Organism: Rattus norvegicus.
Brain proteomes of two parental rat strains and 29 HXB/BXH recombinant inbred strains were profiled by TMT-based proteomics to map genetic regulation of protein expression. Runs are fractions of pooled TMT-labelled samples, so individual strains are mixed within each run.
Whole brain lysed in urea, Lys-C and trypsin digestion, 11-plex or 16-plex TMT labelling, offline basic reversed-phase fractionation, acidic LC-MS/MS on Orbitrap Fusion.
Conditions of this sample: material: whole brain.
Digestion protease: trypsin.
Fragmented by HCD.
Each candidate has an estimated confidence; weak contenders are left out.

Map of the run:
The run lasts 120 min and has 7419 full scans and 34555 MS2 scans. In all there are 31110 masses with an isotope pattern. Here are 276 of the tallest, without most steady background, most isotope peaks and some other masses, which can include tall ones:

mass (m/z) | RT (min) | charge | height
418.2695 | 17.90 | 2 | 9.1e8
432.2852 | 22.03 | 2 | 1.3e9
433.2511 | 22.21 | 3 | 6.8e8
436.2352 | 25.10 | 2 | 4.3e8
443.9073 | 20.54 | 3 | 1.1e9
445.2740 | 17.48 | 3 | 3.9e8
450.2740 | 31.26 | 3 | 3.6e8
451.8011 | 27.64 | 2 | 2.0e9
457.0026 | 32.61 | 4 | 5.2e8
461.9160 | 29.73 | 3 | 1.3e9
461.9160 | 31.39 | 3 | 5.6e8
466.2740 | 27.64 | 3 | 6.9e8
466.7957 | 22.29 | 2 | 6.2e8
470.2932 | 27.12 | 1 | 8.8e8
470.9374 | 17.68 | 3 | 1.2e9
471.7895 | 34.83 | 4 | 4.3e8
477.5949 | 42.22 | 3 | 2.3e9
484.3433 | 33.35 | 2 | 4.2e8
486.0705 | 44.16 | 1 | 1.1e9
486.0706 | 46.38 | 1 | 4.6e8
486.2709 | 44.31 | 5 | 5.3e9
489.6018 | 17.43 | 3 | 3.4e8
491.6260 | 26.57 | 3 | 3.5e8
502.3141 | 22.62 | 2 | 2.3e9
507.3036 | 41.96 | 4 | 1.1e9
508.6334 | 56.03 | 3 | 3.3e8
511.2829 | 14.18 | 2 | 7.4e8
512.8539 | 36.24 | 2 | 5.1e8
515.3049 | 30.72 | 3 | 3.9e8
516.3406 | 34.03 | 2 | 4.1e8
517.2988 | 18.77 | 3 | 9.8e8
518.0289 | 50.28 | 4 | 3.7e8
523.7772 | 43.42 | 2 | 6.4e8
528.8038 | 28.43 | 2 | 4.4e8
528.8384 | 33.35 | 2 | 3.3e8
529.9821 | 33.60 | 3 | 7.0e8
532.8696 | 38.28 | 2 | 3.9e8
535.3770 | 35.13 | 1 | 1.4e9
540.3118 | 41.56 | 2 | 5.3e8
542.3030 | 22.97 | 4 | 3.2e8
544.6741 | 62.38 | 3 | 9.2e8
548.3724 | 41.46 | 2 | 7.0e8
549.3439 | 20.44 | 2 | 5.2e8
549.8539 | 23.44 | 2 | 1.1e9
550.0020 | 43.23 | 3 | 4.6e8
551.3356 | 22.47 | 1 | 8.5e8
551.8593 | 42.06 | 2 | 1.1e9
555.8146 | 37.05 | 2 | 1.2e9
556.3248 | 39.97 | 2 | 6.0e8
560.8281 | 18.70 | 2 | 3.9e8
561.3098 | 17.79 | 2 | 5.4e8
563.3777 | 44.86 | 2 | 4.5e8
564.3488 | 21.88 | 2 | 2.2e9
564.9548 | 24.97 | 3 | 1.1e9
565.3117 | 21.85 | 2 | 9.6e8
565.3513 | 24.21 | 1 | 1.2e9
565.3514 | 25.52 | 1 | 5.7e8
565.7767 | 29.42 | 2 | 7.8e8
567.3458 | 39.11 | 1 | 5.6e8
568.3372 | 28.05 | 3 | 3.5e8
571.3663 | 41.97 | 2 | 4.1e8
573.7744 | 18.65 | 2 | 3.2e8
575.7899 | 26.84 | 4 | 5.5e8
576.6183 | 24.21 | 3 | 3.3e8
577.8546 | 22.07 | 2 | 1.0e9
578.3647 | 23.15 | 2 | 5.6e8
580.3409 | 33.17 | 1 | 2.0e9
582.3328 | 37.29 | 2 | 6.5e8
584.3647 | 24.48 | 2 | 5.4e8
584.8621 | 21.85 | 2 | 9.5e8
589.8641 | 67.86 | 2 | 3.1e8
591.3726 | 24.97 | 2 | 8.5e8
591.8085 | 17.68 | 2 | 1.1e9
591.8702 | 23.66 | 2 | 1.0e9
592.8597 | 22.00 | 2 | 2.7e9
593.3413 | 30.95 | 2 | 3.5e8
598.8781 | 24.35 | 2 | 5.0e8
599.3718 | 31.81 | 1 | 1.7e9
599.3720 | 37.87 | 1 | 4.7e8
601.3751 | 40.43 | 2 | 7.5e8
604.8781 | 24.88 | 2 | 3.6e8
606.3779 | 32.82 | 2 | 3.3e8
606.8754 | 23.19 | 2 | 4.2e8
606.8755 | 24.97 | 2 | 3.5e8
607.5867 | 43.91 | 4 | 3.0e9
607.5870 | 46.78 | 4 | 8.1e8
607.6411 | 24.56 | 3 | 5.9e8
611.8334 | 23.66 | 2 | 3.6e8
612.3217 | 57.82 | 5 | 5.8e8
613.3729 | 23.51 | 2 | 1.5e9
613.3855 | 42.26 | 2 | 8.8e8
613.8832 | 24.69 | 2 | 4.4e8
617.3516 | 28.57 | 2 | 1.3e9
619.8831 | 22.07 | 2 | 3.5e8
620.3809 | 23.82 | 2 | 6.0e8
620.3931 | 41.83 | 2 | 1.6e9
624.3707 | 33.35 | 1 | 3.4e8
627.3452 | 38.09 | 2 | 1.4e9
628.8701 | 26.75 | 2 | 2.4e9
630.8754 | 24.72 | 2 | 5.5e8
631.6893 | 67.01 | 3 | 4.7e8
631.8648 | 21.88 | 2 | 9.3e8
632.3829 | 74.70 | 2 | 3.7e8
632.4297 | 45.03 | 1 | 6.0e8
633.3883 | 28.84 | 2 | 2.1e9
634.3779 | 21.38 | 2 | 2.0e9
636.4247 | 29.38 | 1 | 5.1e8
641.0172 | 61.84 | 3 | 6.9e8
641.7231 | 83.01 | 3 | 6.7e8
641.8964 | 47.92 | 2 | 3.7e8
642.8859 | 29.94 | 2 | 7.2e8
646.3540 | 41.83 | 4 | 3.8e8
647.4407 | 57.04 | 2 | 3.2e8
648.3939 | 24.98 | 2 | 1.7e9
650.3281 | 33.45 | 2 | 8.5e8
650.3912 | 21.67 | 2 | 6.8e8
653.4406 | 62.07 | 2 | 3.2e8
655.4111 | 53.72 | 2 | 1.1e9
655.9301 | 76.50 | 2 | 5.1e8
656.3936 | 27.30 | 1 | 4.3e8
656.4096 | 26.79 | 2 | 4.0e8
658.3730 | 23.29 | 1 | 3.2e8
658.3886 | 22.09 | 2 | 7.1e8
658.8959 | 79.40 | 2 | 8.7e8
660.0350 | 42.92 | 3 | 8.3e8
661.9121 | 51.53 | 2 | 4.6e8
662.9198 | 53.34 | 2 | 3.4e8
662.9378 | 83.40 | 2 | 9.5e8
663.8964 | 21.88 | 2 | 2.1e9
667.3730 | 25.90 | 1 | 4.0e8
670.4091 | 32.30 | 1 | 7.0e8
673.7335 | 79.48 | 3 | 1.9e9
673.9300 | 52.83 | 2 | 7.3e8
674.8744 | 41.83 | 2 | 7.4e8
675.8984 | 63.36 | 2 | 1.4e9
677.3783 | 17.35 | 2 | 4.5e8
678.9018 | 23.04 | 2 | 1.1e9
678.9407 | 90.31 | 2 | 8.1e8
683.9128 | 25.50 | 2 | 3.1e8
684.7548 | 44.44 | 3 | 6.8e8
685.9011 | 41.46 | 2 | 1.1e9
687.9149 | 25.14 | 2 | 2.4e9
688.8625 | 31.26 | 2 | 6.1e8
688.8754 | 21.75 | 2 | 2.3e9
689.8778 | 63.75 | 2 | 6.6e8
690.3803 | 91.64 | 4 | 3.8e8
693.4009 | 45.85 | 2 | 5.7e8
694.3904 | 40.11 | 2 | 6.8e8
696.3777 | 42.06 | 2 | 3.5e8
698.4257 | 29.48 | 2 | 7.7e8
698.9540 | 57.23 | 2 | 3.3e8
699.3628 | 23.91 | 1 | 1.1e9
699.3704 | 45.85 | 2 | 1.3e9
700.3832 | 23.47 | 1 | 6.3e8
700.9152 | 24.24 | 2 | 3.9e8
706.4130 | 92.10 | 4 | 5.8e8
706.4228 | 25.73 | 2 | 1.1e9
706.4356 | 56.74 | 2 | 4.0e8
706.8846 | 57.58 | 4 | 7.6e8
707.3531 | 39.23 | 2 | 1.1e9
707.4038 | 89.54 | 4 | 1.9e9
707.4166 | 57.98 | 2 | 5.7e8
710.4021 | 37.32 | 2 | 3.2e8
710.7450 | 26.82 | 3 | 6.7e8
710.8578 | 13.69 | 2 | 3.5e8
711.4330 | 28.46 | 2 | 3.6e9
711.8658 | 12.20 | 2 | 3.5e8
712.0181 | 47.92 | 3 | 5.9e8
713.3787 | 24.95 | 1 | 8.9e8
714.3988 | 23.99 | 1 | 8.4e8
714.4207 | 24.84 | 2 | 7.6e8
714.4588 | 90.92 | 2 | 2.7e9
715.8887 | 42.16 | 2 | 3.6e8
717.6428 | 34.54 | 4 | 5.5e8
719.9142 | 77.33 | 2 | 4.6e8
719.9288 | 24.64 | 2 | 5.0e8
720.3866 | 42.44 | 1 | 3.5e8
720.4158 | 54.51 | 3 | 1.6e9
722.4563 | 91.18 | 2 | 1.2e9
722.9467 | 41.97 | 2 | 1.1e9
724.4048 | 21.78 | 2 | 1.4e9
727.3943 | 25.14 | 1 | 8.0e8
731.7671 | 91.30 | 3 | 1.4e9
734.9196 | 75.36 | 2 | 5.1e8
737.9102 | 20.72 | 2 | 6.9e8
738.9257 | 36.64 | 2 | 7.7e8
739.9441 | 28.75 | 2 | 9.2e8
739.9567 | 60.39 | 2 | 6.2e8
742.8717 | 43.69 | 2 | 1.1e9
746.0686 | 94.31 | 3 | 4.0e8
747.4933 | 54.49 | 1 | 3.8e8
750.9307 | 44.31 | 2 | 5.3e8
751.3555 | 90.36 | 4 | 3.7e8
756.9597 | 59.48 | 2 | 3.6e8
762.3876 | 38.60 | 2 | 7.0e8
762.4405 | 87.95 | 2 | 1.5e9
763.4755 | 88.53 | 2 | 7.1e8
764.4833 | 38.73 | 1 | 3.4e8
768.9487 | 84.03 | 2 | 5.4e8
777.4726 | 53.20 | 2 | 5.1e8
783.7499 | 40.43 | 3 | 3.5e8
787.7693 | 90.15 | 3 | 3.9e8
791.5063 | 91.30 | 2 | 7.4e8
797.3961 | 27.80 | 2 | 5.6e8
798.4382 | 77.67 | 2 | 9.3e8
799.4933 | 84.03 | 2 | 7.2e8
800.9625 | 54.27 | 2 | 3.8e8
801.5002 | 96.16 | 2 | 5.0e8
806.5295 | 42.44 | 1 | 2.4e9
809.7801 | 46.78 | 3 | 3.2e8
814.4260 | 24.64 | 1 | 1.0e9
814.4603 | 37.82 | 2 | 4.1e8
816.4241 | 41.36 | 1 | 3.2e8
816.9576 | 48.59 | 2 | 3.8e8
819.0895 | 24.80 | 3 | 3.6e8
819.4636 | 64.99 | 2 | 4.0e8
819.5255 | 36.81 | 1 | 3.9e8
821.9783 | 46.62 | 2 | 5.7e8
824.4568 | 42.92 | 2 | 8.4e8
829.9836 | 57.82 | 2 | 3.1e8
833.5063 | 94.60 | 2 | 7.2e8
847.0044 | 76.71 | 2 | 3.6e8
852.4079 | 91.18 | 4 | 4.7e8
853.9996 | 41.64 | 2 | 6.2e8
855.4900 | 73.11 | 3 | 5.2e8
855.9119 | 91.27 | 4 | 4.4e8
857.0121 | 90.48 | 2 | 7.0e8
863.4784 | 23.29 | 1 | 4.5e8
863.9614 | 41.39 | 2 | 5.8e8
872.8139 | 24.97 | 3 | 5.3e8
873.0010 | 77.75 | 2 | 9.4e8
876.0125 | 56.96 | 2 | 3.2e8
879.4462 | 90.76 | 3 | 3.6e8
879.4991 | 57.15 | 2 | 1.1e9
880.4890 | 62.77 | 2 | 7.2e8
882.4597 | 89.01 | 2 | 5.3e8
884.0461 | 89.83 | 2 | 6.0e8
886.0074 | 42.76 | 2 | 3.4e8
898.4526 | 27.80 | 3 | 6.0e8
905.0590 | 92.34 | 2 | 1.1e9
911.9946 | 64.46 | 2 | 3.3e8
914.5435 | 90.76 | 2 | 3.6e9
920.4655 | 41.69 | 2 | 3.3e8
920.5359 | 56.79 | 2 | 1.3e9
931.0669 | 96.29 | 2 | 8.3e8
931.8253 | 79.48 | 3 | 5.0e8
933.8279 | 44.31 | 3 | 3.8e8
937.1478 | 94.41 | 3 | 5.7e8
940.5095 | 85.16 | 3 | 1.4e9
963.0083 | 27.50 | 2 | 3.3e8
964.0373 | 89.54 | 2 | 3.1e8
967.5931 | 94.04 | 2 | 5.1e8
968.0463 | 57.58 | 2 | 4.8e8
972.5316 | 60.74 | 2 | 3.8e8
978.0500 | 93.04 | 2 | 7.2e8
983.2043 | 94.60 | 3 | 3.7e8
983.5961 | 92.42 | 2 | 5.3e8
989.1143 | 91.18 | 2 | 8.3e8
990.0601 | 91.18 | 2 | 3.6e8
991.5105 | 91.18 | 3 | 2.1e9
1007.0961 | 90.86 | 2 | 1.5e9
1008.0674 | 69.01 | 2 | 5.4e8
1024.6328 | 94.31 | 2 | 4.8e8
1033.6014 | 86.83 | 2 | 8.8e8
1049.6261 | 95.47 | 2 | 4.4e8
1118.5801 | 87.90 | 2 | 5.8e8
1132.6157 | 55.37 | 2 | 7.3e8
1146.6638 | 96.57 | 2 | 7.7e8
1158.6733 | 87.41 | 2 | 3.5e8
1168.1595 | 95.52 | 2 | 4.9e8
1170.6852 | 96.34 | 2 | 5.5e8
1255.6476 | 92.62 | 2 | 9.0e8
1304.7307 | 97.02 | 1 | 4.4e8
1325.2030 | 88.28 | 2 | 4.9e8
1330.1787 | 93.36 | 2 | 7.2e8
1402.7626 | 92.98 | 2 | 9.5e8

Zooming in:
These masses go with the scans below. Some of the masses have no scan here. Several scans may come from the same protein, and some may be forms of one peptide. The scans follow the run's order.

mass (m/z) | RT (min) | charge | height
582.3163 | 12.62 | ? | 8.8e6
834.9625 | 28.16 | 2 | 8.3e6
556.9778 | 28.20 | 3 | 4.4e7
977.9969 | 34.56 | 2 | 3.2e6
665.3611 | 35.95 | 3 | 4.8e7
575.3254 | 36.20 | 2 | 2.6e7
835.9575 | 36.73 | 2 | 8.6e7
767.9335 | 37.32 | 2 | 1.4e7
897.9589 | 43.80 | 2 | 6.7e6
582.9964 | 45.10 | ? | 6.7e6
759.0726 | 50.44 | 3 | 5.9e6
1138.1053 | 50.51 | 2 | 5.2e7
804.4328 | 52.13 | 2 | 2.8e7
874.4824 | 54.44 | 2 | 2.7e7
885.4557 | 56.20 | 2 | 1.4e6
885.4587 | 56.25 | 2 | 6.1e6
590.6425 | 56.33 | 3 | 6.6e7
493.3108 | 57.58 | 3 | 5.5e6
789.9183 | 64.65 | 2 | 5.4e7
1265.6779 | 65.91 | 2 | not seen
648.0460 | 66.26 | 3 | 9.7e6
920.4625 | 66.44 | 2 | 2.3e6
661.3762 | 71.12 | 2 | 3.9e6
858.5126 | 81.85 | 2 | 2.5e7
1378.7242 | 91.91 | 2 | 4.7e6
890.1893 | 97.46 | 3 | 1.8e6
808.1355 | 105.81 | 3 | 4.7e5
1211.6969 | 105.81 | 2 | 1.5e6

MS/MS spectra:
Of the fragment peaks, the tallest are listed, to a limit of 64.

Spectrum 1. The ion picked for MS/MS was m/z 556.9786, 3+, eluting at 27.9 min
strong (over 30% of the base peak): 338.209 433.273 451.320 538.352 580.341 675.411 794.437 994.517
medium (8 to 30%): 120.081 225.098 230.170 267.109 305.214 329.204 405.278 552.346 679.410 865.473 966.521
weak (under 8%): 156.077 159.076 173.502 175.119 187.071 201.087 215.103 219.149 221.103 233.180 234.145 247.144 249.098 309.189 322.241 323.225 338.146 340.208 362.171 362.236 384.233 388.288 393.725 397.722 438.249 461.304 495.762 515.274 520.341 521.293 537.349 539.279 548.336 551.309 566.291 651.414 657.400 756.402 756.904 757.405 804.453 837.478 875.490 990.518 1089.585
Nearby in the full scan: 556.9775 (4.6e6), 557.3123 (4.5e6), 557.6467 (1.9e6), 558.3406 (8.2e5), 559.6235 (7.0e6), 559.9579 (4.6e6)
Ions assigned: 451.320 -> y1 +K[TMTpro]; 538.352 -> y2 +S; 675.411 -> y3 +H; 338.209 -> y3^2; 804.453 -> y4 +E; 875.490 -> y5 +A; 438.249 -> y5^2; 990.518 -> y6 +D; 495.762 -> y6^2; 1089.585 -> y7 +V; 433.273 -> b1 +[TMTpro]-Q; 580.341 -> b2 +F; 679.410 -> b3 +V; 794.437 -> b4 +D; 865.473 -> b5 +A; 994.517 -> b6 +E; 566.291 -> b7^2 +H; 520.341 -> y2-H2O; 657.400 -> y3-H2O; 329.204 -> y3-H2O^2; 393.725 -> y4-H2O^2; 405.278 -> a1; 552.346 -> a2; 651.414 -> a3; 837.478 -> a5; 966.521 -> a6; 159.076 -> internal DA-CO; 187.071 -> internal DA; 201.087 -> internal AE; 215.103 -> internal VD; 219.149 -> internal FV-CO; 225.098 -> internal HS; 247.144 -> internal FV; 249.098 -> internal EH-H2O; 267.109 -> internal EH; 338.146 -> internal AEH; 362.171 -> internal FVD; 120.081 -> Imm-F; 305.214 -> tag ion
Assignment: [TMTpro]-QFVDAEHSK[TMTpro] (secure)

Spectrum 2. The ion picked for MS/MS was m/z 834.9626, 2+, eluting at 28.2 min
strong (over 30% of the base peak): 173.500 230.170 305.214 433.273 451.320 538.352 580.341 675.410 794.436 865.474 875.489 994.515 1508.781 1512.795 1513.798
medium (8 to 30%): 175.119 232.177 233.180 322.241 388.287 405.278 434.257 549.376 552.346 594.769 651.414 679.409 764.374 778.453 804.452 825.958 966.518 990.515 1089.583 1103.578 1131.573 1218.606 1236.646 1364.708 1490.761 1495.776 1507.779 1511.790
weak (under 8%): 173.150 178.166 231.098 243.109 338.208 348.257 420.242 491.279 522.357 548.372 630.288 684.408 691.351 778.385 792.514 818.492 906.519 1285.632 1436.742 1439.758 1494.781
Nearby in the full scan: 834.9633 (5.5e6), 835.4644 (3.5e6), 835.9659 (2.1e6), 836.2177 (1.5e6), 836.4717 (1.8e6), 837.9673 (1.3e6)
Same neutral mass as scan 1, at another charge and at about the same time. Shared peaks include that scan's b6, y1, y2, y3, y4, y5, y6 and y7.
Ions assigned: 451.320 -> y1 +K[TMTpro]; 538.352 -> y2 +S; 675.410 -> y3 +H; 804.452 -> y4 +E; 875.489 -> y5 +A; 990.515 -> y6 +D; 1089.583 -> y7 +V; 1236.646 -> y8 +F; 433.273 -> b1 +[TMTpro]-Q; 580.341 -> b2 +F; 679.409 -> b3 +V; 794.436 -> b4 +D; 865.474 -> b5 +A; 994.515 -> b6 +E; 1131.573 -> b7 +H; 1218.606 -> b8 +S; 405.278 -> a1; 552.346 -> a2; 651.414 -> a3; 966.518 -> a6; 1103.578 -> a7; 825.958 -> precursor-H2O^2; 305.214 -> tag ion
Assignment: [TMTpro]-QFVDAEHSK[TMTpro] (secure)

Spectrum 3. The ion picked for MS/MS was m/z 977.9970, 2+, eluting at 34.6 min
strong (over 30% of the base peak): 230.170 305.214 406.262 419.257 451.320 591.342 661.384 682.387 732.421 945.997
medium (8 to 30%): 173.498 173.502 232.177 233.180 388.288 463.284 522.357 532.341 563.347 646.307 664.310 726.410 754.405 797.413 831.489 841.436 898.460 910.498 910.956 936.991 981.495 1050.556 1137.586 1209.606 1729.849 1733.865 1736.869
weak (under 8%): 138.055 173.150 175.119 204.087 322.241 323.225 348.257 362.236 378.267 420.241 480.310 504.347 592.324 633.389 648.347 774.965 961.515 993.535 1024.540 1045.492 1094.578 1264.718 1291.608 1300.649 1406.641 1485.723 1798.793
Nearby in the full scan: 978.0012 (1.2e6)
Ions assigned: 451.320 -> y1 +K[TMTpro]; 522.357 -> y2 +A; 682.387 -> y3 +C[Carbamidomethyl]; 797.413 -> y4 +D; 910.498 -> y5 +L; 406.262 -> b1 +[TMTpro]-T; 463.284 -> b2 +G; 591.342 -> b3 +Q; 754.405 -> b4 +Y; 841.436 -> b5 +S; 898.460 -> b6 +G; 1045.492 -> b7 +M[Oxidation]; 504.347 -> y2-H2O; 993.535 -> y6-CH4SO; 1050.556 -> y7-CH4SO; 1137.586 -> y8-CH4SO; 1300.649 -> y9-CH4SO; 1485.723 -> y11-CH4SO; 981.495 -> b7-CH4SO; 1094.578 -> b8-CH4SO; 1209.606 -> b9-CH4SO; 378.267 -> a1; 563.347 -> a3; 726.410 -> a4; 945.997 -> precursor-CH4SO^2; 305.214 -> tag ion
Assignment: [TMTpro]-TGQYSGM[Oxidation]LDC[Carbamidomethyl]AK[TMTpro] (secure)

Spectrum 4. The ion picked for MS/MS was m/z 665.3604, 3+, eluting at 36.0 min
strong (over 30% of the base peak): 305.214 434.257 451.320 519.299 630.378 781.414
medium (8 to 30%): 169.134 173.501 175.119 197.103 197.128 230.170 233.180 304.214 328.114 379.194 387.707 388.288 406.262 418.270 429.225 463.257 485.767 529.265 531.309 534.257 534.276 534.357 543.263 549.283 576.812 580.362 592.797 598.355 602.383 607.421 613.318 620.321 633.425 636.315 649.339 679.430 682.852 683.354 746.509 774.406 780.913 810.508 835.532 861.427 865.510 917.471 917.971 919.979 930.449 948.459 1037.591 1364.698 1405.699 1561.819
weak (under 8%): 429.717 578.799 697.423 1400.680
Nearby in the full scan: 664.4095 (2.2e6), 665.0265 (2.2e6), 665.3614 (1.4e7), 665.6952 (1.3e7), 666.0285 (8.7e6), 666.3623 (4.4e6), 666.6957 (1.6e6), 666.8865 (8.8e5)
Ions assigned: 451.320 -> y1 +K[TMTpro]; 607.421 -> y2 +R; 304.214 -> y2^2; 835.532 -> y4 +LD; 418.270 -> y4^2; 1037.591 -> y6 +SD; 519.299 -> y6^2; 576.812 -> y7^2 +D; 1364.698 -> y9 +PD; 682.852 -> y9^2; 780.913 -> y11^2 +PV; 434.257 -> b1 +[TMTpro]-E; 531.309 -> b2 +P; 630.378 -> b3 +V; 406.262 -> a1; 602.383 -> a3; 328.114 -> internal PDD; 305.214 -> tag ion; 683.354 -> y9^2 M+1
Assignment: [TMTpro]-EPVPDDSDLDRK[TMTpro] (secure)
Probable co-eluting peptide: [TMTpro]-EDSPQSHVLVM[Oxidation]K[TMTpro] [z=3] - 549.283 -> b2; 598.355 -> y2; 636.315 -> b3; 697.423 -> y3; 810.508 -> y4; 861.427 -> b5; 948.459 -> b6

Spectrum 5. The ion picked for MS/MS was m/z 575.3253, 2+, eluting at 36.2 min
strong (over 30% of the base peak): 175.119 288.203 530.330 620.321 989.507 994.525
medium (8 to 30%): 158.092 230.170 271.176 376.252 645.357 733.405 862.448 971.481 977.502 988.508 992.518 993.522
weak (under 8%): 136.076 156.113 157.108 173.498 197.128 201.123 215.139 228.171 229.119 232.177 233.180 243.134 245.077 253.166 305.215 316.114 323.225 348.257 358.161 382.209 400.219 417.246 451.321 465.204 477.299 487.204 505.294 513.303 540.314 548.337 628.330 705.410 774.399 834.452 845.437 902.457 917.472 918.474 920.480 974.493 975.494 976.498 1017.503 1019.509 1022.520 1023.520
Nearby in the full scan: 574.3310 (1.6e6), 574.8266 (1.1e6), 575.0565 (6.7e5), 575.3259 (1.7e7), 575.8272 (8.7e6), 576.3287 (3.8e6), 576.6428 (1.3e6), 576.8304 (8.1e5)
Ions assigned: 175.119 -> y1 +R; 288.203 -> y2 +L; 417.246 -> y3 +E; 530.330 -> y4 +L; 645.357 -> y5 +D; 774.399 -> y6 +E; 376.252 -> b1 +[TMTpro]-A; 505.294 -> b2 +E; 620.321 -> b3 +D; 733.405 -> b4 +L; 862.448 -> b5 +E; 157.108 -> y1-H2O; 158.092 -> y1-NH3; 271.176 -> y2-NH3; 400.219 -> y3-NH3; 513.303 -> y4-NH3; 628.330 -> y5-NH3; 348.257 -> a1; 477.299 -> a2; 705.410 -> a4; 834.452 -> a5; 201.123 -> internal DL-CO; 215.139 -> internal LE-CO; 229.119 -> internal DL; 243.134 -> internal LE; 245.077 -> internal ED; 358.161 -> internal EDL; 487.204 -> internal EDLE; 305.215 -> tag ion
Assignment: [TMTpro]-AEDLELR (secure)

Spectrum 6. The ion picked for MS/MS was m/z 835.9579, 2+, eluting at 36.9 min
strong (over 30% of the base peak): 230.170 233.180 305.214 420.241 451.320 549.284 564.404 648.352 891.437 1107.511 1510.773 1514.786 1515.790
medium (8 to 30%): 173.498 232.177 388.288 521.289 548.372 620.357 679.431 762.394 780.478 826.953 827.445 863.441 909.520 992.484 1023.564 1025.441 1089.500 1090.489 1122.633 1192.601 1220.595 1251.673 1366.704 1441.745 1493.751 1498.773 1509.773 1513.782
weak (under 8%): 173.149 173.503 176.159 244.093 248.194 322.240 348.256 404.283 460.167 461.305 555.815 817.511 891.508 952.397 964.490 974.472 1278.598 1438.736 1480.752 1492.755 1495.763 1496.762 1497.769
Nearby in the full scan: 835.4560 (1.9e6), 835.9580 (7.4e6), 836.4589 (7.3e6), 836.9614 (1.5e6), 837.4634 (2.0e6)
Ions assigned: 451.320 -> y1 +K[TMTpro]; 564.404 -> y2 +L; 679.431 -> y3 +D; 780.478 -> y4 +T; 909.520 -> y5 +E; 1023.564 -> y6 +N; 1122.633 -> y7 +V; 1251.673 -> y8 +E; 420.241 -> b1 +[TMTpro]-D; 549.284 -> b2 +E; 648.352 -> b3 +V; 762.394 -> b4 +N; 891.437 -> b5 +E; 992.484 -> b6 +T; 1107.511 -> b7 +D; 1220.595 -> b8 +L; 891.508 -> y5-H2O; 974.472 -> b6-H2O; 1089.500 -> b7-H2O; 1090.489 -> b7-NH3; 521.289 -> a2; 620.357 -> a3; 863.441 -> a5; 964.490 -> a6; 1192.601 -> a8; 826.953 -> precursor-H2O^2; 827.445 -> precursor-NH3^2; 244.093 -> internal NE; 460.167 -> internal NETD; 305.214 -> tag ion
Assignment: [TMTpro]-DEVNETDLK[TMTpro] (secure)

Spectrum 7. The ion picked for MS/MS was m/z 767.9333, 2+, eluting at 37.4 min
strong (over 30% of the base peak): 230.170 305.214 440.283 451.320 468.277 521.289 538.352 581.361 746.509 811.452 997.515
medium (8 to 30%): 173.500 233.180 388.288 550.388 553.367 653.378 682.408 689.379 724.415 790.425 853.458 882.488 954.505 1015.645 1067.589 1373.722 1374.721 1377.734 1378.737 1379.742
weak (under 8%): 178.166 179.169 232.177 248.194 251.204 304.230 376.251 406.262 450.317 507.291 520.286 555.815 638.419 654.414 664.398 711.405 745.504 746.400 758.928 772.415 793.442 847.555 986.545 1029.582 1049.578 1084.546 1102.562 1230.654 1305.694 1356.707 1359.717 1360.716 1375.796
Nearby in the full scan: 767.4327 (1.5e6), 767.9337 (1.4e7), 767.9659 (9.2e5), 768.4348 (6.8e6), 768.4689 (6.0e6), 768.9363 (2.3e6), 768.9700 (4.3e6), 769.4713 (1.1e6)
Ions assigned: 451.320 -> y1 +K[TMTpro]; 538.352 -> y2 +S; 653.378 -> y3 +D; 724.415 -> y4 +A; 853.458 -> y5 +E; 954.505 -> y6 +T; 1067.589 -> y7 +I; 468.277 -> b1 +[TMTpro]-Y; 581.361 -> b2 +I; 682.408 -> b3 +T; 811.452 -> b4 +E; 882.488 -> b5 +A; 997.515 -> b6 +D; 1084.546 -> b7 +S; 1049.578 -> y7-H2O; 664.398 -> b3-H2O; 793.442 -> b4-H2O; 440.283 -> a1; 553.367 -> a2; 654.414 -> a3; 758.928 -> precursor-H2O^2; 305.214 -> tag ion
Assignment: [TMTpro]-YITEADSK[TMTpro] (secure)

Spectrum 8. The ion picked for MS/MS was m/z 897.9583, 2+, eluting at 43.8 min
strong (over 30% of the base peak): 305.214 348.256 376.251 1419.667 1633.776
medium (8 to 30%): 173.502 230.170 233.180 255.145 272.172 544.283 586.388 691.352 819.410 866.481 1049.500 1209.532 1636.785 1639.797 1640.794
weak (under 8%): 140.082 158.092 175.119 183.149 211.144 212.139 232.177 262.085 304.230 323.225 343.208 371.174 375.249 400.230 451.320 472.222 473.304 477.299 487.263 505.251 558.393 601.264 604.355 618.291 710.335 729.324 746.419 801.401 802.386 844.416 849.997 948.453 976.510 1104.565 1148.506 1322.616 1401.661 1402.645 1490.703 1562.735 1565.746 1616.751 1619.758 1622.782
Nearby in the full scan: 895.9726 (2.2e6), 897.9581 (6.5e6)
Ions assigned: 175.119 -> y1 +R; 272.172 -> y2 +P; 343.208 -> y3 +A; 400.230 -> y4 +G; 487.263 -> y5 +S; 544.283 -> y6 +G; 691.352 -> y7 +F; 819.410 -> y8 +Q; 948.453 -> y9 +E; 1049.500 -> y10 +T; 1209.532 -> y11 +C[Carbamidomethyl]; 1322.616 -> y12 +L; 1419.667 -> y13 +P; 710.335 -> y13^2; 376.251 -> b1 +[TMTpro]-A; 473.304 -> b2 +P; 586.388 -> b3 +L; 746.419 -> b4 +C[Carbamidomethyl]; 976.510 -> b6 +TE; 1104.565 -> b7 +Q; 158.092 -> y1-NH3; 255.145 -> y2-NH3; 801.401 -> y8-H2O; 802.386 -> y8-NH3; 1401.661 -> y13-H2O; 1402.645 -> y13-NH3; 348.256 -> a1; 558.393 -> a3; 183.149 -> internal PL-CO; 211.144 -> internal PL; 262.085 -> internal C[Carbamidomethyl]T; 371.174 -> internal PLC[Carbamidomethyl]; 472.222 -> internal PLC[Carbamidomethyl]T; 601.264 -> internal PLC[Carbamidomethyl]TE; 729.324 -> internal PLC[Carbamidomethyl]TEQ; 305.214 -> tag ion
Assignment: [TMTpro]-APLC[Carbamidomethyl]TEQFGSGAPR (secure)

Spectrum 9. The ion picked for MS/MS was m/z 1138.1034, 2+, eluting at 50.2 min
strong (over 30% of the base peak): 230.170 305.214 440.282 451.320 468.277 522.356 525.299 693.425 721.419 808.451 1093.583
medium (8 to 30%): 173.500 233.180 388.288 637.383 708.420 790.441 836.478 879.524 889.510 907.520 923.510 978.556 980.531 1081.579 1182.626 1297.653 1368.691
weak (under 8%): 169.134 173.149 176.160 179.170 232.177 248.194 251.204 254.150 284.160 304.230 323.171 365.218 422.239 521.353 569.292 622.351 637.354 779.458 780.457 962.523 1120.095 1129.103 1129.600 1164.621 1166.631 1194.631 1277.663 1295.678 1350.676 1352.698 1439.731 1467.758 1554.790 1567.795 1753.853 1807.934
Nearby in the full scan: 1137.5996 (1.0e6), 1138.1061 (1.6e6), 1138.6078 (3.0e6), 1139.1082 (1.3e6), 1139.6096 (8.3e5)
Ions assigned: 451.320 -> y1 +K[TMTpro]; 522.356 -> y2 +A; 637.383 -> y3 +D; 708.420 -> y4 +A; 779.458 -> y5 +A; 836.478 -> y6 +G; 923.510 -> y7 +S; 980.531 -> y8 +G; 1081.579 -> y9 +T; 1182.626 -> y10 +T; 1297.653 -> y11 +D; 1368.691 -> y12 +A; 1467.758 -> y13 +V; 1554.790 -> y14 +S; 1807.934 -> y17 +GPV; 468.277 -> b1 +[TMTpro]-Y; 525.299 -> b2 +G; 622.351 -> b3 +P; 721.419 -> b4 +V; 808.451 -> b5 +S; 907.520 -> b6 +V; 978.556 -> b7 +A; 1093.583 -> b8 +D; 1194.631 -> b9 +T; 1295.678 -> b10 +T; 1352.698 -> b11 +G; 1439.731 -> b12 +S; 1567.795 -> b14 +GA; 1753.853 -> b16 +AD; 962.523 -> y8-H2O; 1164.621 -> y10-H2O; 1350.676 -> y12-H2O; 790.441 -> b5-H2O; 889.510 -> b6-H2O; 1277.663 -> b10-H2O; 440.282 -> a1; 693.425 -> a4; 780.457 -> a5; 879.524 -> a6; 1166.631 -> a9; 1129.103 -> precursor-H2O^2; 1129.600 -> precursor-NH3^2; 254.150 -> internal GPV; 284.160 -> internal PVS; 569.292 -> internal PVSVAD; 305.214 -> tag ion
Assignment: [TMTpro]-YGPVSVADTTGSGAADAK[TMTpro] (secure)

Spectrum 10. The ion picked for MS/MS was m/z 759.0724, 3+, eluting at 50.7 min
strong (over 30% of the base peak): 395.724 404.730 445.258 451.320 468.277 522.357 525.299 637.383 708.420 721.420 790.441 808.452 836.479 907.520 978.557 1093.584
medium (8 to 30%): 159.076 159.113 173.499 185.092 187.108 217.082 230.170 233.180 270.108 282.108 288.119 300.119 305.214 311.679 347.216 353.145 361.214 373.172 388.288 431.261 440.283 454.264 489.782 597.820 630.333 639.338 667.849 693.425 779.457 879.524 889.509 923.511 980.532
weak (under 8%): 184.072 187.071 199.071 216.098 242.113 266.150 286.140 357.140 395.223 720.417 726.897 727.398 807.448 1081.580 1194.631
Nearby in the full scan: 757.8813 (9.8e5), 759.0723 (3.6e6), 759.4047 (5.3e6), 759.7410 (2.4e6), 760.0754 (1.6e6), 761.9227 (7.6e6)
The same neutral mass as scan 9, in a different charge state and at about the same time. The peaks in common include scan 9's y2, y3, y4, y5, y6, y7, y8 and y9.
Ions assigned: 451.320 -> y1 +K[TMTpro]; 522.357 -> y2 +A; 637.383 -> y3 +D; 708.420 -> y4 +A; 779.457 -> y5 +A; 836.479 -> y6 +G; 923.511 -> y7 +S; 980.532 -> y8 +G; 1081.580 -> y9 +T; 468.277 -> b1 +[TMTpro]-Y; 525.299 -> b2 +G; 721.420 -> b4 +PV; 808.452 -> b5 +S; 907.520 -> b6 +V; 978.557 -> b7 +A; 1093.584 -> b8 +D; 1194.631 -> b9 +T; 790.441 -> b5-H2O; 889.509 -> b6-H2O; 440.283 -> a1; 693.425 -> a4; 879.524 -> a6; 159.076 -> internal TG; 159.113 -> internal VS-CO; 187.071 -> internal AD; 187.108 -> internal VS; 199.071 -> internal DT-H2O; 216.098 -> internal SGA; 217.082 -> internal DT; 270.108 -> internal ADT-H2O; 286.140 -> internal VAD; 288.119 -> internal ADT; 373.172 -> internal SVAD; 454.264 -> internal PVSVA; 305.214 -> tag ion
Assignment: [TMTpro]-YGPVSVADTTGSGAADAK[TMTpro] (secure)

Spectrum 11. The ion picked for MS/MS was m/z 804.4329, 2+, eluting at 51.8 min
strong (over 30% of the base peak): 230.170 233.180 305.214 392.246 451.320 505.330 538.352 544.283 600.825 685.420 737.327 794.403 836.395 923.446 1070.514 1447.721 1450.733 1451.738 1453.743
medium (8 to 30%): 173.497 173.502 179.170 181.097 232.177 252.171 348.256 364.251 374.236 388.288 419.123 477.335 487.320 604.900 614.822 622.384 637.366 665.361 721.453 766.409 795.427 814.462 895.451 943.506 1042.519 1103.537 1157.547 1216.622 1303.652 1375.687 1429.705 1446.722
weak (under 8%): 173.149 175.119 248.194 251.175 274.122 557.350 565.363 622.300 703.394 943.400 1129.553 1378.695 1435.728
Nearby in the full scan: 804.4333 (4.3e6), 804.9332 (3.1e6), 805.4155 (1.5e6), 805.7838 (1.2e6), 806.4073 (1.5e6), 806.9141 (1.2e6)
Ions assigned: 451.320 -> y1 +K[TMTpro]; 538.352 -> y2 +S; 685.420 -> y3 +F; 814.462 -> y4 +E; 943.506 -> y5 +E; 1103.537 -> y6 +C[Carbamidomethyl]; 1216.622 -> y7 +I; 392.246 -> b1 +[TMTpro]-S; 505.330 -> b2 +I; 665.361 -> b3 +C[Carbamidomethyl]; 794.403 -> b4 +E; 923.446 -> b5 +E; 1070.514 -> b6 +F; 1157.547 -> b7 +S; 487.320 -> b2-H2O; 364.251 -> a1; 477.335 -> a2; 637.366 -> a3; 766.409 -> a4; 895.451 -> a5; 1042.519 -> a6; 1129.553 -> a7; 795.427 -> precursor-H2O^2; 274.122 -> internal IC[Carbamidomethyl]; 419.123 -> internal C[Carbamidomethyl]EE; 305.214 -> tag ion
Assignment: [TMTpro]-SIC[Carbamidomethyl]EEFSK[TMTpro] (secure)

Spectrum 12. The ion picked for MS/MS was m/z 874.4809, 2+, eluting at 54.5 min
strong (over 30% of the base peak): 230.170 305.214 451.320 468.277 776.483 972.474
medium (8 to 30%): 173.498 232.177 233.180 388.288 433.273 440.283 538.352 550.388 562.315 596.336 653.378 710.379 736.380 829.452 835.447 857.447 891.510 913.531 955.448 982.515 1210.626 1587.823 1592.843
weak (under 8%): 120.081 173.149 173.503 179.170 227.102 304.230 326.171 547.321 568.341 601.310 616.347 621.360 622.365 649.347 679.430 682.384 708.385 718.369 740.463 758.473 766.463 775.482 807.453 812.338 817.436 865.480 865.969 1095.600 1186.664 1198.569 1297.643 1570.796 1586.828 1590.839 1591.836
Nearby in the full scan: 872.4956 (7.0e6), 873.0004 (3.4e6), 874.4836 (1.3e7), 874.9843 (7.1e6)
Ions assigned: 451.320 -> y1 +K[TMTpro]; 550.388 -> y2 +V; 679.430 -> y3 +E; 776.483 -> y4 +P; 891.510 -> y5 +D; 468.277 -> b1 +[TMTpro]-Y; 596.336 -> b2 +Q; 710.379 -> b3 +N; 857.447 -> b4 +F; 972.474 -> b5 +D; 1198.569 -> b7 +PE; 1297.643 -> b8 +V; 758.473 -> y4-H2O; 955.448 -> b5-NH3; 440.283 -> a1; 568.341 -> a2; 682.384 -> a3; 829.452 -> a4; 865.480 -> precursor-H2O^2; 865.969 -> precursor-NH3^2; 227.102 -> internal PE; 326.171 -> internal PEV; 120.081 -> Imm-F; 305.214 -> tag ion
Assignment: [TMTpro]-YQNFDPEVK[TMTpro] (secure)

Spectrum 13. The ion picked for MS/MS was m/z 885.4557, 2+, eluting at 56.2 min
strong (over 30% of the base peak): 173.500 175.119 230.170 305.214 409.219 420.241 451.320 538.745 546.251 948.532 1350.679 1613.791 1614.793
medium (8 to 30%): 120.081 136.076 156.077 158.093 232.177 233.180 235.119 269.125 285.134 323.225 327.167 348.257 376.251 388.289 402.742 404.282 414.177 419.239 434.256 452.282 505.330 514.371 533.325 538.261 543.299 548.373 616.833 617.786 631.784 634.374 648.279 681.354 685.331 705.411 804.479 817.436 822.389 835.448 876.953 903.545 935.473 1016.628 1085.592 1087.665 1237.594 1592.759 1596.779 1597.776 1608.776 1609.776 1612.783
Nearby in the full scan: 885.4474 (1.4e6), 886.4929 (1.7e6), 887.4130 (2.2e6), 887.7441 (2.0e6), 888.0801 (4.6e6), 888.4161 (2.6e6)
Ions assigned: 175.119 -> y1 +R; 409.219 -> y3 +AY; 538.261 -> y4 +E; 685.331 -> y5 +F; 822.389 -> y6 +H; 935.473 -> y7 +I; 1237.594 -> y10 +TSN; 1350.679 -> y11 +I; 420.241 -> b1 +[TMTpro]-D; 533.325 -> b2 +I; 634.374 -> b3 +T; 835.448 -> b5 +SN; 948.532 -> b6 +I; 1085.592 -> b7 +H; 543.299 -> b7^2; 616.833 -> b8^2 +F; 681.354 -> b9^2 +E; 158.093 -> y1-NH3; 817.436 -> b5-H2O; 505.330 -> a2; 876.953 -> precursor-NH3^2; 414.177 -> internal HFE; 120.081 -> Imm-F; 136.076 -> Imm-Y; 305.214 -> tag ion
Assignment: [TMTpro]-DITSNIHFEAYR (probable)

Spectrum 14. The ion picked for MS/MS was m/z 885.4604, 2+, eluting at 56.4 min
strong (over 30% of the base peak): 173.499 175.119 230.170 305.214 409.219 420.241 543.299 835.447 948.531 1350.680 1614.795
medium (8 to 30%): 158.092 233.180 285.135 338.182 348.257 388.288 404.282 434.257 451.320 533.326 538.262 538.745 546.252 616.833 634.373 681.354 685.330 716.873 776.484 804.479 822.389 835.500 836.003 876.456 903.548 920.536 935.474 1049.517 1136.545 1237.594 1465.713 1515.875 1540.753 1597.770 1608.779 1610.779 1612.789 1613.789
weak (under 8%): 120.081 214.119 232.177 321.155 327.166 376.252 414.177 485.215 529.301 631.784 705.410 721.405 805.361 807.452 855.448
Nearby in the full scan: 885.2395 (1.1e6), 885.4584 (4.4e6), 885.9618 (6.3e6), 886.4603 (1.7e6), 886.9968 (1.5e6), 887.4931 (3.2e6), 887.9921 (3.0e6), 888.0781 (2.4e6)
Same precursor as scan 13 and at about the same time. Shared peaks include that scan's y1, y3, y4, y5, y6, y7, y10 and y11.
Ions assigned: 175.119 -> y1 +R; 338.182 -> y2 +Y; 409.219 -> y3 +A; 538.262 -> y4 +E; 685.330 -> y5 +F; 822.389 -> y6 +H; 935.474 -> y7 +I; 1049.517 -> y8 +N; 1136.545 -> y9 +S; 1237.594 -> y10 +T; 1350.680 -> y11 +I; 420.241 -> b1 +[TMTpro]-D; 533.326 -> b2 +I; 634.373 -> b3 +T; 721.405 -> b4 +S; 835.447 -> b5 +N; 948.531 -> b6 +I; 543.299 -> b7^2 +H; 616.833 -> b8^2 +F; 681.354 -> b9^2 +E; 716.873 -> b10^2 +A; 158.092 -> y1-NH3; 321.155 -> y2-NH3; 805.361 -> y6-NH3; 807.452 -> a5; 920.536 -> a6; 876.456 -> precursor-H2O^2; 285.135 -> internal HF; 414.177 -> internal HFE; 485.215 -> internal HFEA; 120.081 -> Imm-F; 305.214 -> tag ion
Assignment: [TMTpro]-DITSNIHFEAYR (secure)

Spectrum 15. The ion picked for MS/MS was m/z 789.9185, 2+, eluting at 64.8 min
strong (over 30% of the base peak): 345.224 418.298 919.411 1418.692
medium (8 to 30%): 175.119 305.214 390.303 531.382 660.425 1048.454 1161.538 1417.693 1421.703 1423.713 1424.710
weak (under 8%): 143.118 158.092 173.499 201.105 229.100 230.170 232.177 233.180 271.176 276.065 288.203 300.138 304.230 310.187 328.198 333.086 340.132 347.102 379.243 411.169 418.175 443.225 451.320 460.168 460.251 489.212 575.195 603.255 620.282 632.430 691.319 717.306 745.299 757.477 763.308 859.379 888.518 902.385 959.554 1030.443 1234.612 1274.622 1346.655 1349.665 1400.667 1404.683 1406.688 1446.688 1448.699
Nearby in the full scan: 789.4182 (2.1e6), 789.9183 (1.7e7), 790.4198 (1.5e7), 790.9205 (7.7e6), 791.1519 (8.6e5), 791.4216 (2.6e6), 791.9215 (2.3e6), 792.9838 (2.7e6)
Ions assigned: 175.119 -> y1 +R; 288.203 -> y2 +L; 345.224 -> y3 +G; 460.251 -> y4 +D; 620.282 -> y5 +C[Carbamidomethyl]; 691.319 -> y6 +A; 919.411 -> y8 +PM; 1048.454 -> y9 +E; 1161.538 -> y10 +I; 418.298 -> b1 +[TMTpro]-I; 531.382 -> b2 +I; 660.425 -> b3 +E; 757.477 -> b4 +P; 888.518 -> b5 +M; 959.554 -> b6 +A; 1234.612 -> b8 +C[Carbamidomethyl]D; 158.092 -> y1-NH3; 271.176 -> y2-NH3; 328.198 -> y3-NH3; 443.225 -> y4-NH3; 603.255 -> y5-NH3; 902.385 -> y8-NH3; 1030.443 -> y9-H2O; 390.303 -> a1; 632.430 -> a3; 201.105 -> internal PM-CO; 229.100 -> internal PM; 276.065 -> internal C[Carbamidomethyl]D; 300.138 -> internal PMA; 333.086 -> internal C[Carbamidomethyl]DG; 347.102 -> internal AC[Carbamidomethyl]D; 460.168 -> internal PMAC[Carbamidomethyl]; 575.195 -> internal PMAC[Carbamidomethyl]D; 305.214 -> tag ion
Assignment: [TMTpro]-IIEPMAC[Carbamidomethyl]DGLR (secure)

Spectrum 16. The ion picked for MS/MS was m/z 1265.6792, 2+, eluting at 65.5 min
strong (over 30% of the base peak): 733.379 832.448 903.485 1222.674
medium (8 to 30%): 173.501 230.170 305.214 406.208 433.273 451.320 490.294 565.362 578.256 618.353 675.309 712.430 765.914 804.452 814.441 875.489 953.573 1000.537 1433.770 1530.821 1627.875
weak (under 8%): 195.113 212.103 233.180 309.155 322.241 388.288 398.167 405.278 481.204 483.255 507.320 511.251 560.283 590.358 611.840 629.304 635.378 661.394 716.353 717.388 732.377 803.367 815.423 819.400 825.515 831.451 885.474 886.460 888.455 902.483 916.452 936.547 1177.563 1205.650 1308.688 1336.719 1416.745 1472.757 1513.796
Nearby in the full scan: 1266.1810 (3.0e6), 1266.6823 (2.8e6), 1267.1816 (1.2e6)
Ions assigned: 451.320 -> y1 +K[TMTpro]; 565.362 -> y2 +N; 712.430 -> y3 +F; 825.515 -> y4 +I; 953.573 -> y5 +Q; 1222.674 -> y8 +PGD; 1336.719 -> y9 +N; 1433.770 -> y10 +P; 717.388 -> y10^2; 1530.821 -> y11 +P; 765.914 -> y11^2; 1627.875 -> y12 +P; 814.441 -> y12^2; 433.273 -> b1 +[TMTpro]-Q; 490.294 -> b2 +G; 618.353 -> b3 +Q; 733.379 -> b4 +D; 832.448 -> b5 +V; 903.485 -> b6 +A; 1000.537 -> b7 +P; 1308.688 -> b10 +PPN; 936.547 -> y5-NH3; 1205.650 -> y8-NH3; 1416.745 -> y10-NH3; 1513.796 -> y11-NH3; 716.353 -> b4-NH3; 815.423 -> b5-NH3; 885.474 -> b6-H2O; 886.460 -> b6-NH3; 405.278 -> a1; 590.358 -> a3; 804.452 -> a5; 875.489 -> a6; 195.113 -> internal PP; 212.103 -> internal PN; 309.155 -> internal PPN; 398.167 -> internal PGDQ; 406.208 -> internal PPPN; 481.204 -> internal PNPGD; 511.251 -> internal PGDQI; 560.283 -> internal PPPNPG; 578.256 -> internal PPNPGD; 305.214 -> tag ion
Assignment: [TMTpro]-QGQDVAPPPNPGDQIFNK[TMTpro] (secure)

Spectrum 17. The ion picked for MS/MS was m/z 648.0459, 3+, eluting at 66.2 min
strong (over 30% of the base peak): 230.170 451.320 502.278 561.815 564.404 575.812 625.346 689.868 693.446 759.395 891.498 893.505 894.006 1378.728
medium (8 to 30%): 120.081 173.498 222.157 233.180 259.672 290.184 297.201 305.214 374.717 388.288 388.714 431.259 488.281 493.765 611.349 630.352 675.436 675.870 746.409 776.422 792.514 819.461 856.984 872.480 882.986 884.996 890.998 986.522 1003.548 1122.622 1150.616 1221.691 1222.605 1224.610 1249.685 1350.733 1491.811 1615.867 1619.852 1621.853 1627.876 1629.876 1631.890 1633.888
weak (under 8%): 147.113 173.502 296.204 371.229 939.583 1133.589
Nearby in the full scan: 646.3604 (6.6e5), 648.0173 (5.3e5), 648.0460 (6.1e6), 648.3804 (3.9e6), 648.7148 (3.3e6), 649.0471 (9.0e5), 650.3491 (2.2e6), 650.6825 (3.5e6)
Ions assigned: 451.320 -> y1 +K[TMTpro]; 564.404 -> y2 +I; 693.446 -> y3 +E; 792.514 -> y4 +V; 939.583 -> y5 +F; 259.672 -> b2^2 +[TMTpro]-GR; 776.422 -> b4 +EE; 388.714 -> b4^2; 1003.548 -> b6 +IN; 502.278 -> b6^2; 1150.616 -> b7 +F; 575.812 -> b7^2; 1249.685 -> b8 +V; 625.346 -> b8^2; 1378.728 -> b9 +E; 689.868 -> b9^2; 1491.811 -> b10 +I; 746.409 -> b10^2; 675.436 -> y3-H2O; 630.352 -> b3-NH3; 759.395 -> b4-NH3; 872.480 -> b5-NH3; 986.522 -> b6-NH3; 493.765 -> b6-NH3^2; 1133.589 -> b7-NH3; 1122.622 -> a7; 1221.691 -> a8; 1350.733 -> a9; 120.081 -> Imm-F; 305.214 -> tag ion
Assignment: [TMTpro]-GREEINFVEIK[TMTpro] (secure)

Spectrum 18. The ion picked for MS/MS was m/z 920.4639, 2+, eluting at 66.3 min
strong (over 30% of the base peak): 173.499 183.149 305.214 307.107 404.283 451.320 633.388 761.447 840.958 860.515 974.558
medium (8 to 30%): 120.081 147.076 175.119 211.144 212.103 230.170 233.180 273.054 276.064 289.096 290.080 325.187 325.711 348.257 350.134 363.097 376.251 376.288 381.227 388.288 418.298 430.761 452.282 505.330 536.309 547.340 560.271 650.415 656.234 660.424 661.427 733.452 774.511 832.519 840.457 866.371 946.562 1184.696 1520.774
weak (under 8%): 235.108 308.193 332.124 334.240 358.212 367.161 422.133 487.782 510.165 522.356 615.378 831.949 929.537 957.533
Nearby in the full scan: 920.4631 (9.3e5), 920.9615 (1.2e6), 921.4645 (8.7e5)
Ions assigned: 147.076 -> y1 +Q; 307.107 -> y2 +C[Carbamidomethyl]; 422.133 -> y3 +D; 656.234 -> y5 +FS; 866.371 -> y7 +PI; 404.283 -> b1 +[TMTpro]-V; 505.330 -> b2 +T; 633.388 -> b3 +Q; 761.447 -> b4 +Q; 860.515 -> b5 +V; 974.558 -> b6 +N; 1184.696 -> b8 +PI; 289.096 -> y2-H2O; 290.080 -> y2-NH3; 615.378 -> b3-H2O; 957.533 -> b6-NH3; 376.288 -> a1; 733.452 -> a4; 832.519 -> a5; 946.562 -> a6; 183.149 -> internal PI-CO; 211.144 -> internal PI; 212.103 -> internal NP; 235.108 -> internal FS; 276.064 -> internal DC[Carbamidomethyl]; 325.187 -> internal NPI; 332.124 -> internal FSD-H2O; 350.134 -> internal FSD; 358.212 -> internal PIF; 363.097 -> internal SDC[Carbamidomethyl]; 510.165 -> internal FSDC[Carbamidomethyl]; 560.271 -> internal PIFSD; 120.081 -> Imm-F; 305.214 -> tag ion
Assignment: [TMTpro]-VTQQVNPIFSDC[Carbamidomethyl]Q (secure)

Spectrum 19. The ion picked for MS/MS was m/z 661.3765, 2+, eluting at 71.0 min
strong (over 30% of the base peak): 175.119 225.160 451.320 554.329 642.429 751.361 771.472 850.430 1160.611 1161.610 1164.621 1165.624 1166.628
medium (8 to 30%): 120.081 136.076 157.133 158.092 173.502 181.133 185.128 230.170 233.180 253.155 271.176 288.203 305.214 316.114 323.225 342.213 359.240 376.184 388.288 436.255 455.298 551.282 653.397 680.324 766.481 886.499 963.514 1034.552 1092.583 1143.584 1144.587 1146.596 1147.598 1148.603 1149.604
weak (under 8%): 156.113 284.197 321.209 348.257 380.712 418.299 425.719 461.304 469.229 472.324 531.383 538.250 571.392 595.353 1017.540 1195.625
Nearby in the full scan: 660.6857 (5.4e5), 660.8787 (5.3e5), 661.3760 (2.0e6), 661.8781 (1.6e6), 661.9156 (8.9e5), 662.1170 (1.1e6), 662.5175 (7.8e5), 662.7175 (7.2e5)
Ions assigned: 175.119 -> y1 +R; 288.203 -> y2 +L; 359.240 -> y3 +A; 472.324 -> y4 +L; 571.392 -> y5 +V; 642.429 -> y6 +A; 771.472 -> y7 +E; 886.499 -> y8 +D; 436.255 -> b1 +[TMTpro]-M; 551.282 -> b2 +D; 680.324 -> b3 +E; 751.361 -> b4 +A; 850.430 -> b5 +V; 963.514 -> b6 +L; 1034.552 -> b7 +A; 158.092 -> y1-NH3; 271.176 -> y2-NH3; 342.213 -> y3-NH3; 455.298 -> y4-NH3; 284.197 -> internal AVL; 316.114 -> internal DEA; 305.214 -> tag ion
Assignment: [TMTpro]-MDEAVLALR (secure)

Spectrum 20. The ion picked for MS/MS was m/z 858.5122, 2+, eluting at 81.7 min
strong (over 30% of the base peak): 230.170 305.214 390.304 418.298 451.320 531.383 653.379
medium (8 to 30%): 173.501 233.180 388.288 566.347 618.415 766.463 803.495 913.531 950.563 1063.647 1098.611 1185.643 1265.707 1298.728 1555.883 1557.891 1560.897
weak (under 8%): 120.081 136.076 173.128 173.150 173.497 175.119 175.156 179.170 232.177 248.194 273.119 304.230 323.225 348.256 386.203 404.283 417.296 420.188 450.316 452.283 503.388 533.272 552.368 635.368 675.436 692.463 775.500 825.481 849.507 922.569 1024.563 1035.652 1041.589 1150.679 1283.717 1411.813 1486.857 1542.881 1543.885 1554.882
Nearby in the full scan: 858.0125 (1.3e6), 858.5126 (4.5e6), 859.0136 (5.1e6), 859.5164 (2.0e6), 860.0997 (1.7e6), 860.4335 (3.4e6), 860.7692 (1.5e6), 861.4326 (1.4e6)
Ions assigned: 451.320 -> y1 +K[TMTpro]; 566.347 -> y2 +D; 653.379 -> y3 +S; 766.463 -> y4 +L; 913.531 -> y5 +F; 1041.589 -> y6 +Q; 1098.611 -> y7 +G; 1185.643 -> y8 +S; 1298.728 -> y9 +I; 418.298 -> b1 +[TMTpro]-I; 531.383 -> b2 +I; 618.415 -> b3 +S; 675.436 -> b4 +G; 803.495 -> b5 +Q; 950.563 -> b6 +F; 1063.647 -> b7 +L; 1150.679 -> b8 +S; 1265.707 -> b9 +D; 635.368 -> y3-H2O; 1024.563 -> y6-NH3; 390.304 -> a1; 503.388 -> a2; 775.500 -> a5; 922.569 -> a6; 1035.652 -> a7; 849.507 -> precursor-H2O^2; 273.119 -> internal SGQ; 386.203 -> internal ISGQ; 420.188 -> internal SGQF; 120.081 -> Imm-F; 305.214 -> tag ion
Assignment: [TMTpro]-IISGQFLSDK[TMTpro] (secure)

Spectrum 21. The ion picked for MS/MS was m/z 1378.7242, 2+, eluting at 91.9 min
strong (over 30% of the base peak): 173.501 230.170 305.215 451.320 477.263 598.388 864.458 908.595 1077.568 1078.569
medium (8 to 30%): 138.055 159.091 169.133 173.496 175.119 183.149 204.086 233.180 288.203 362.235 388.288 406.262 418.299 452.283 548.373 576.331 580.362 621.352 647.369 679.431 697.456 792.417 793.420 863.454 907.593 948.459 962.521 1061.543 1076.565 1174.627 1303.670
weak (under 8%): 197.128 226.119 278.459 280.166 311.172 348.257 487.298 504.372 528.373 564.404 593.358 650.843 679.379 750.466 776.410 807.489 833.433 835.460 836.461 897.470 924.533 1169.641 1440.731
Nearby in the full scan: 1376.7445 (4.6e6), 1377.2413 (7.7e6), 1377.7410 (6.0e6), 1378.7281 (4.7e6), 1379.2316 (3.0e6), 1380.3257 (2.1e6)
Ions assigned: 451.320 -> y1 +K[TMTpro]; 580.362 -> y2 +E; 679.431 -> y3 +V; 750.466 -> y4 +A; 807.489 -> y5 +G; 1169.641 -> y8 +SQF; 362.235 -> b1 +[TMTpro]-G; 477.263 -> b2 +D; 576.331 -> b3 +V; 647.369 -> b4 +A; 776.410 -> b5 +E; 833.433 -> b6 +G; 948.459 -> b7 +D; 1061.543 -> b8 +L; 1174.627 -> b9 +I; 1303.670 -> b10 +E; 1440.731 -> b11 +H; 305.215 -> tag ion
Assignment: [TMTpro]-GDVAEGDLIEHFSQFGAVEK[TMTpro] (secure)

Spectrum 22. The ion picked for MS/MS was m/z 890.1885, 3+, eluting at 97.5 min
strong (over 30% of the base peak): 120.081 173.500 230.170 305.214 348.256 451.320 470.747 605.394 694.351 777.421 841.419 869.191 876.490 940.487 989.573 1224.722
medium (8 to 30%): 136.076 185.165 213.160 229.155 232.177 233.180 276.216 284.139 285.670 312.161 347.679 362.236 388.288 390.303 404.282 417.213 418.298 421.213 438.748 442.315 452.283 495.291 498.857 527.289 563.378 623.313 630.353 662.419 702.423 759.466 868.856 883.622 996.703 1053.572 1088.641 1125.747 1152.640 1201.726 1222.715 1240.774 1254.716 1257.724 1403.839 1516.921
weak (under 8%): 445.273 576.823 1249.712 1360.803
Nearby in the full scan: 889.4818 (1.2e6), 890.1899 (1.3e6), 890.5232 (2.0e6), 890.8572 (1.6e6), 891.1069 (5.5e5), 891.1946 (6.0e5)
Ions assigned: 451.320 -> y1 +K[TMTpro]; 883.622 -> y2 +K[TMTpro]; 442.315 -> y2^2; 996.703 -> y3 +I; 498.857 -> y3^2; 1125.747 -> y4 +E; 563.378 -> y4^2; 1240.774 -> y5 +D; 1403.839 -> y6 +Y; 702.423 -> y6^2; 1516.921 -> y7 +L; 362.236 -> b1 +[TMTpro]-G; 623.313 -> b4 +M[Oxidation]GG; 694.351 -> b5 +A; 841.419 -> b6 +F; 940.487 -> b7 +V; 1053.572 -> b8 +L; 1152.640 -> b9 +V; 445.273 -> b2-CH4SO; 630.353 -> b5-CH4SO; 777.421 -> b6-CH4SO; 876.490 -> b7-CH4SO; 989.573 -> b8-CH4SO; 1088.641 -> b9-CH4SO; 1201.726 -> b10-CH4SO; 868.856 -> precursor-CH4SO^3; 120.081 -> Imm-F; 136.076 -> Imm-Y; 305.214 -> tag ion
Assignment: [TMTpro]-GM[Oxidation]GGAFVLVLYDEIK[TMTpro]K[TMTpro] (secure)

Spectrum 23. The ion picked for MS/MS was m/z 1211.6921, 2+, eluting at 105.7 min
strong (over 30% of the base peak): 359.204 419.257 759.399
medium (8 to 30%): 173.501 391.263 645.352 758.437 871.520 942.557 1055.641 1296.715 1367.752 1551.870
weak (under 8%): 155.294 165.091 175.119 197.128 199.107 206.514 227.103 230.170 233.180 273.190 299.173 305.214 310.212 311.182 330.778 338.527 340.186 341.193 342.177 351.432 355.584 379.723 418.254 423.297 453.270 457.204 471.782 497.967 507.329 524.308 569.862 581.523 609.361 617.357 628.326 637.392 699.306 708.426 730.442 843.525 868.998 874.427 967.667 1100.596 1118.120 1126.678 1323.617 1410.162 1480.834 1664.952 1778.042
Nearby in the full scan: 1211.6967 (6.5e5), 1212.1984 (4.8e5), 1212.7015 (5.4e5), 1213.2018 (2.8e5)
Ions assigned: 175.119 -> y1 +R; 359.204 -> y3 +PS; 759.399 -> y7; 874.427 -> y8 +D; 1100.596 -> y10 +LL; 1296.715 -> y12 +PV; 1367.752 -> y13 +A; 1480.834 -> y14 +I; 1551.870 -> y15 +A; 1664.952 -> y16 +L; 1778.042 -> y17 +I; 419.257 -> b1 +[TMTpro]-N; 645.352 -> b3 +PE; 758.437 -> b4 +I; 871.520 -> b5 +L; 942.557 -> b6 +A; 1055.641 -> b7 +I; 1126.678 -> b8 +A; 341.193 -> y3-H2O; 342.177 -> y3-NH3; 457.204 -> y4-NH3; 628.326 -> b3-NH3; 391.263 -> a1; 617.357 -> a3; 730.442 -> a4; 843.525 -> a5; 197.128 -> internal PV; 199.107 -> internal PE-CO; 227.103 -> internal PE; 310.212 -> internal PVL; 340.186 -> internal PEI; 423.297 -> internal PVLL; 453.270 -> internal PEIL; 524.308 -> internal PEILA; 609.361 -> internal PVLLDA; 637.392 -> internal PEILAI; 305.214 -> tag ion
Assignment: [TMTpro]-NPEILAIAPVLLDALTDPSR (secure)

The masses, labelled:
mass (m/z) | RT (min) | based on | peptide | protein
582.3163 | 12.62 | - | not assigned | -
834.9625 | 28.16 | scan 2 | [TMTpro]-QFVDAEHSK[TMTpro] | Fasn
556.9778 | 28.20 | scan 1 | [TMTpro]-QFVDAEHSK[TMTpro] | Fasn
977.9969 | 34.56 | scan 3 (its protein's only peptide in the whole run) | [TMTpro]-TGQYSGM[Oxidation]LDC[Carbamidomethyl]AK[TMTpro] | Slc25a25 (rests on one peptide)
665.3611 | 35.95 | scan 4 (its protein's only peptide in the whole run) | [TMTpro]-EPVPDDSDLDRK[TMTpro] | Dync1i1 (rests on one peptide)
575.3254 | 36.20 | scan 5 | [TMTpro]-AEDLELR | Ehbp1
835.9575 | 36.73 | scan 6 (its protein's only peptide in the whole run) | [TMTpro]-DEVNETDLK[TMTpro] | Slc3a2 (rests on one peptide)
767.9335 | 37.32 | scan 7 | [TMTpro]-YITEADSK[TMTpro] | Arhgap5
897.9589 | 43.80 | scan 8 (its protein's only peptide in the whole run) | [TMTpro]-APLC[Carbamidomethyl]TEQFGSGAPR | Rusf1 (rests on one peptide)
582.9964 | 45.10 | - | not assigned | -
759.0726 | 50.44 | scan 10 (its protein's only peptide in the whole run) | [TMTpro]-YGPVSVADTTGSGAADAK[TMTpro] | Eef1b2 (rests on one peptide)
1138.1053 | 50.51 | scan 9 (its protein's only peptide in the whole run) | [TMTpro]-YGPVSVADTTGSGAADAK[TMTpro] | Eef1b2 (rests on one peptide)
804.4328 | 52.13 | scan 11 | [TMTpro]-SIC[Carbamidomethyl]EEFSK[TMTpro] | A1m
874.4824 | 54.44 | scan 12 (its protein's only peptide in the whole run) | [TMTpro]-YQNFDPEVK[TMTpro] | F2 (rests on one peptide)
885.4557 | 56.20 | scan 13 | [TMTpro]-DITSNIHFEAYR | Septin9
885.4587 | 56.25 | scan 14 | [TMTpro]-DITSNIHFEAYR | Septin9
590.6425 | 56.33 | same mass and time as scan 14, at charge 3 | [TMTpro]-DITSNIHFEAYR | Septin9
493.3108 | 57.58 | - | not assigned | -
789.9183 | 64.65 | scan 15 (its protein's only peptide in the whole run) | [TMTpro]-IIEPMAC[Carbamidomethyl]DGLR | Atp2b3 (rests on one peptide)
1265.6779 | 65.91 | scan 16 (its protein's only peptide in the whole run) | [TMTpro]-QGQDVAPPPNPGDQIFNK[TMTpro] | Mapre3 (rests on one peptide)
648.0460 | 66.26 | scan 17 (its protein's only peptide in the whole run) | [TMTpro]-GREEINFVEIK[TMTpro] | Prcc (rests on one peptide)
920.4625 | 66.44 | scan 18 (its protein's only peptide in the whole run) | [TMTpro]-VTQQVNPIFSDC[Carbamidomethyl]Q | Gmpr2 (rests on one peptide)
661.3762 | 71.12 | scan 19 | [TMTpro]-MDEAVLALR | Gcn1
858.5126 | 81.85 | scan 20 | [TMTpro]-IISGQFLSDK[TMTpro] | Plcb1
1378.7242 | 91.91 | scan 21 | [TMTpro]-GDVAEGDLIEHFSQFGAVEK[TMTpro] | Hnrnpa0
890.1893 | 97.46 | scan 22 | [TMTpro]-GM[Oxidation]GGAFVLVLYDEIK[TMTpro]K[TMTpro] | Slc25a4 (or a close relative)
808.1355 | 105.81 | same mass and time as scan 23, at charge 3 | [TMTpro]-NPEILAIAPVLLDALTDPSR | Gcn1
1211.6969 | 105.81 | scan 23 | [TMTpro]-NPEILAIAPVLLDALTDPSR | Gcn1

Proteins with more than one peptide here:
- Scans 19 and 23: 2 peptides of Stalled ribosome sensor GCN1 (Gcn1, F1LRI5). These scans cover residues 315-323 and 1571-1590 of its 2671 residues.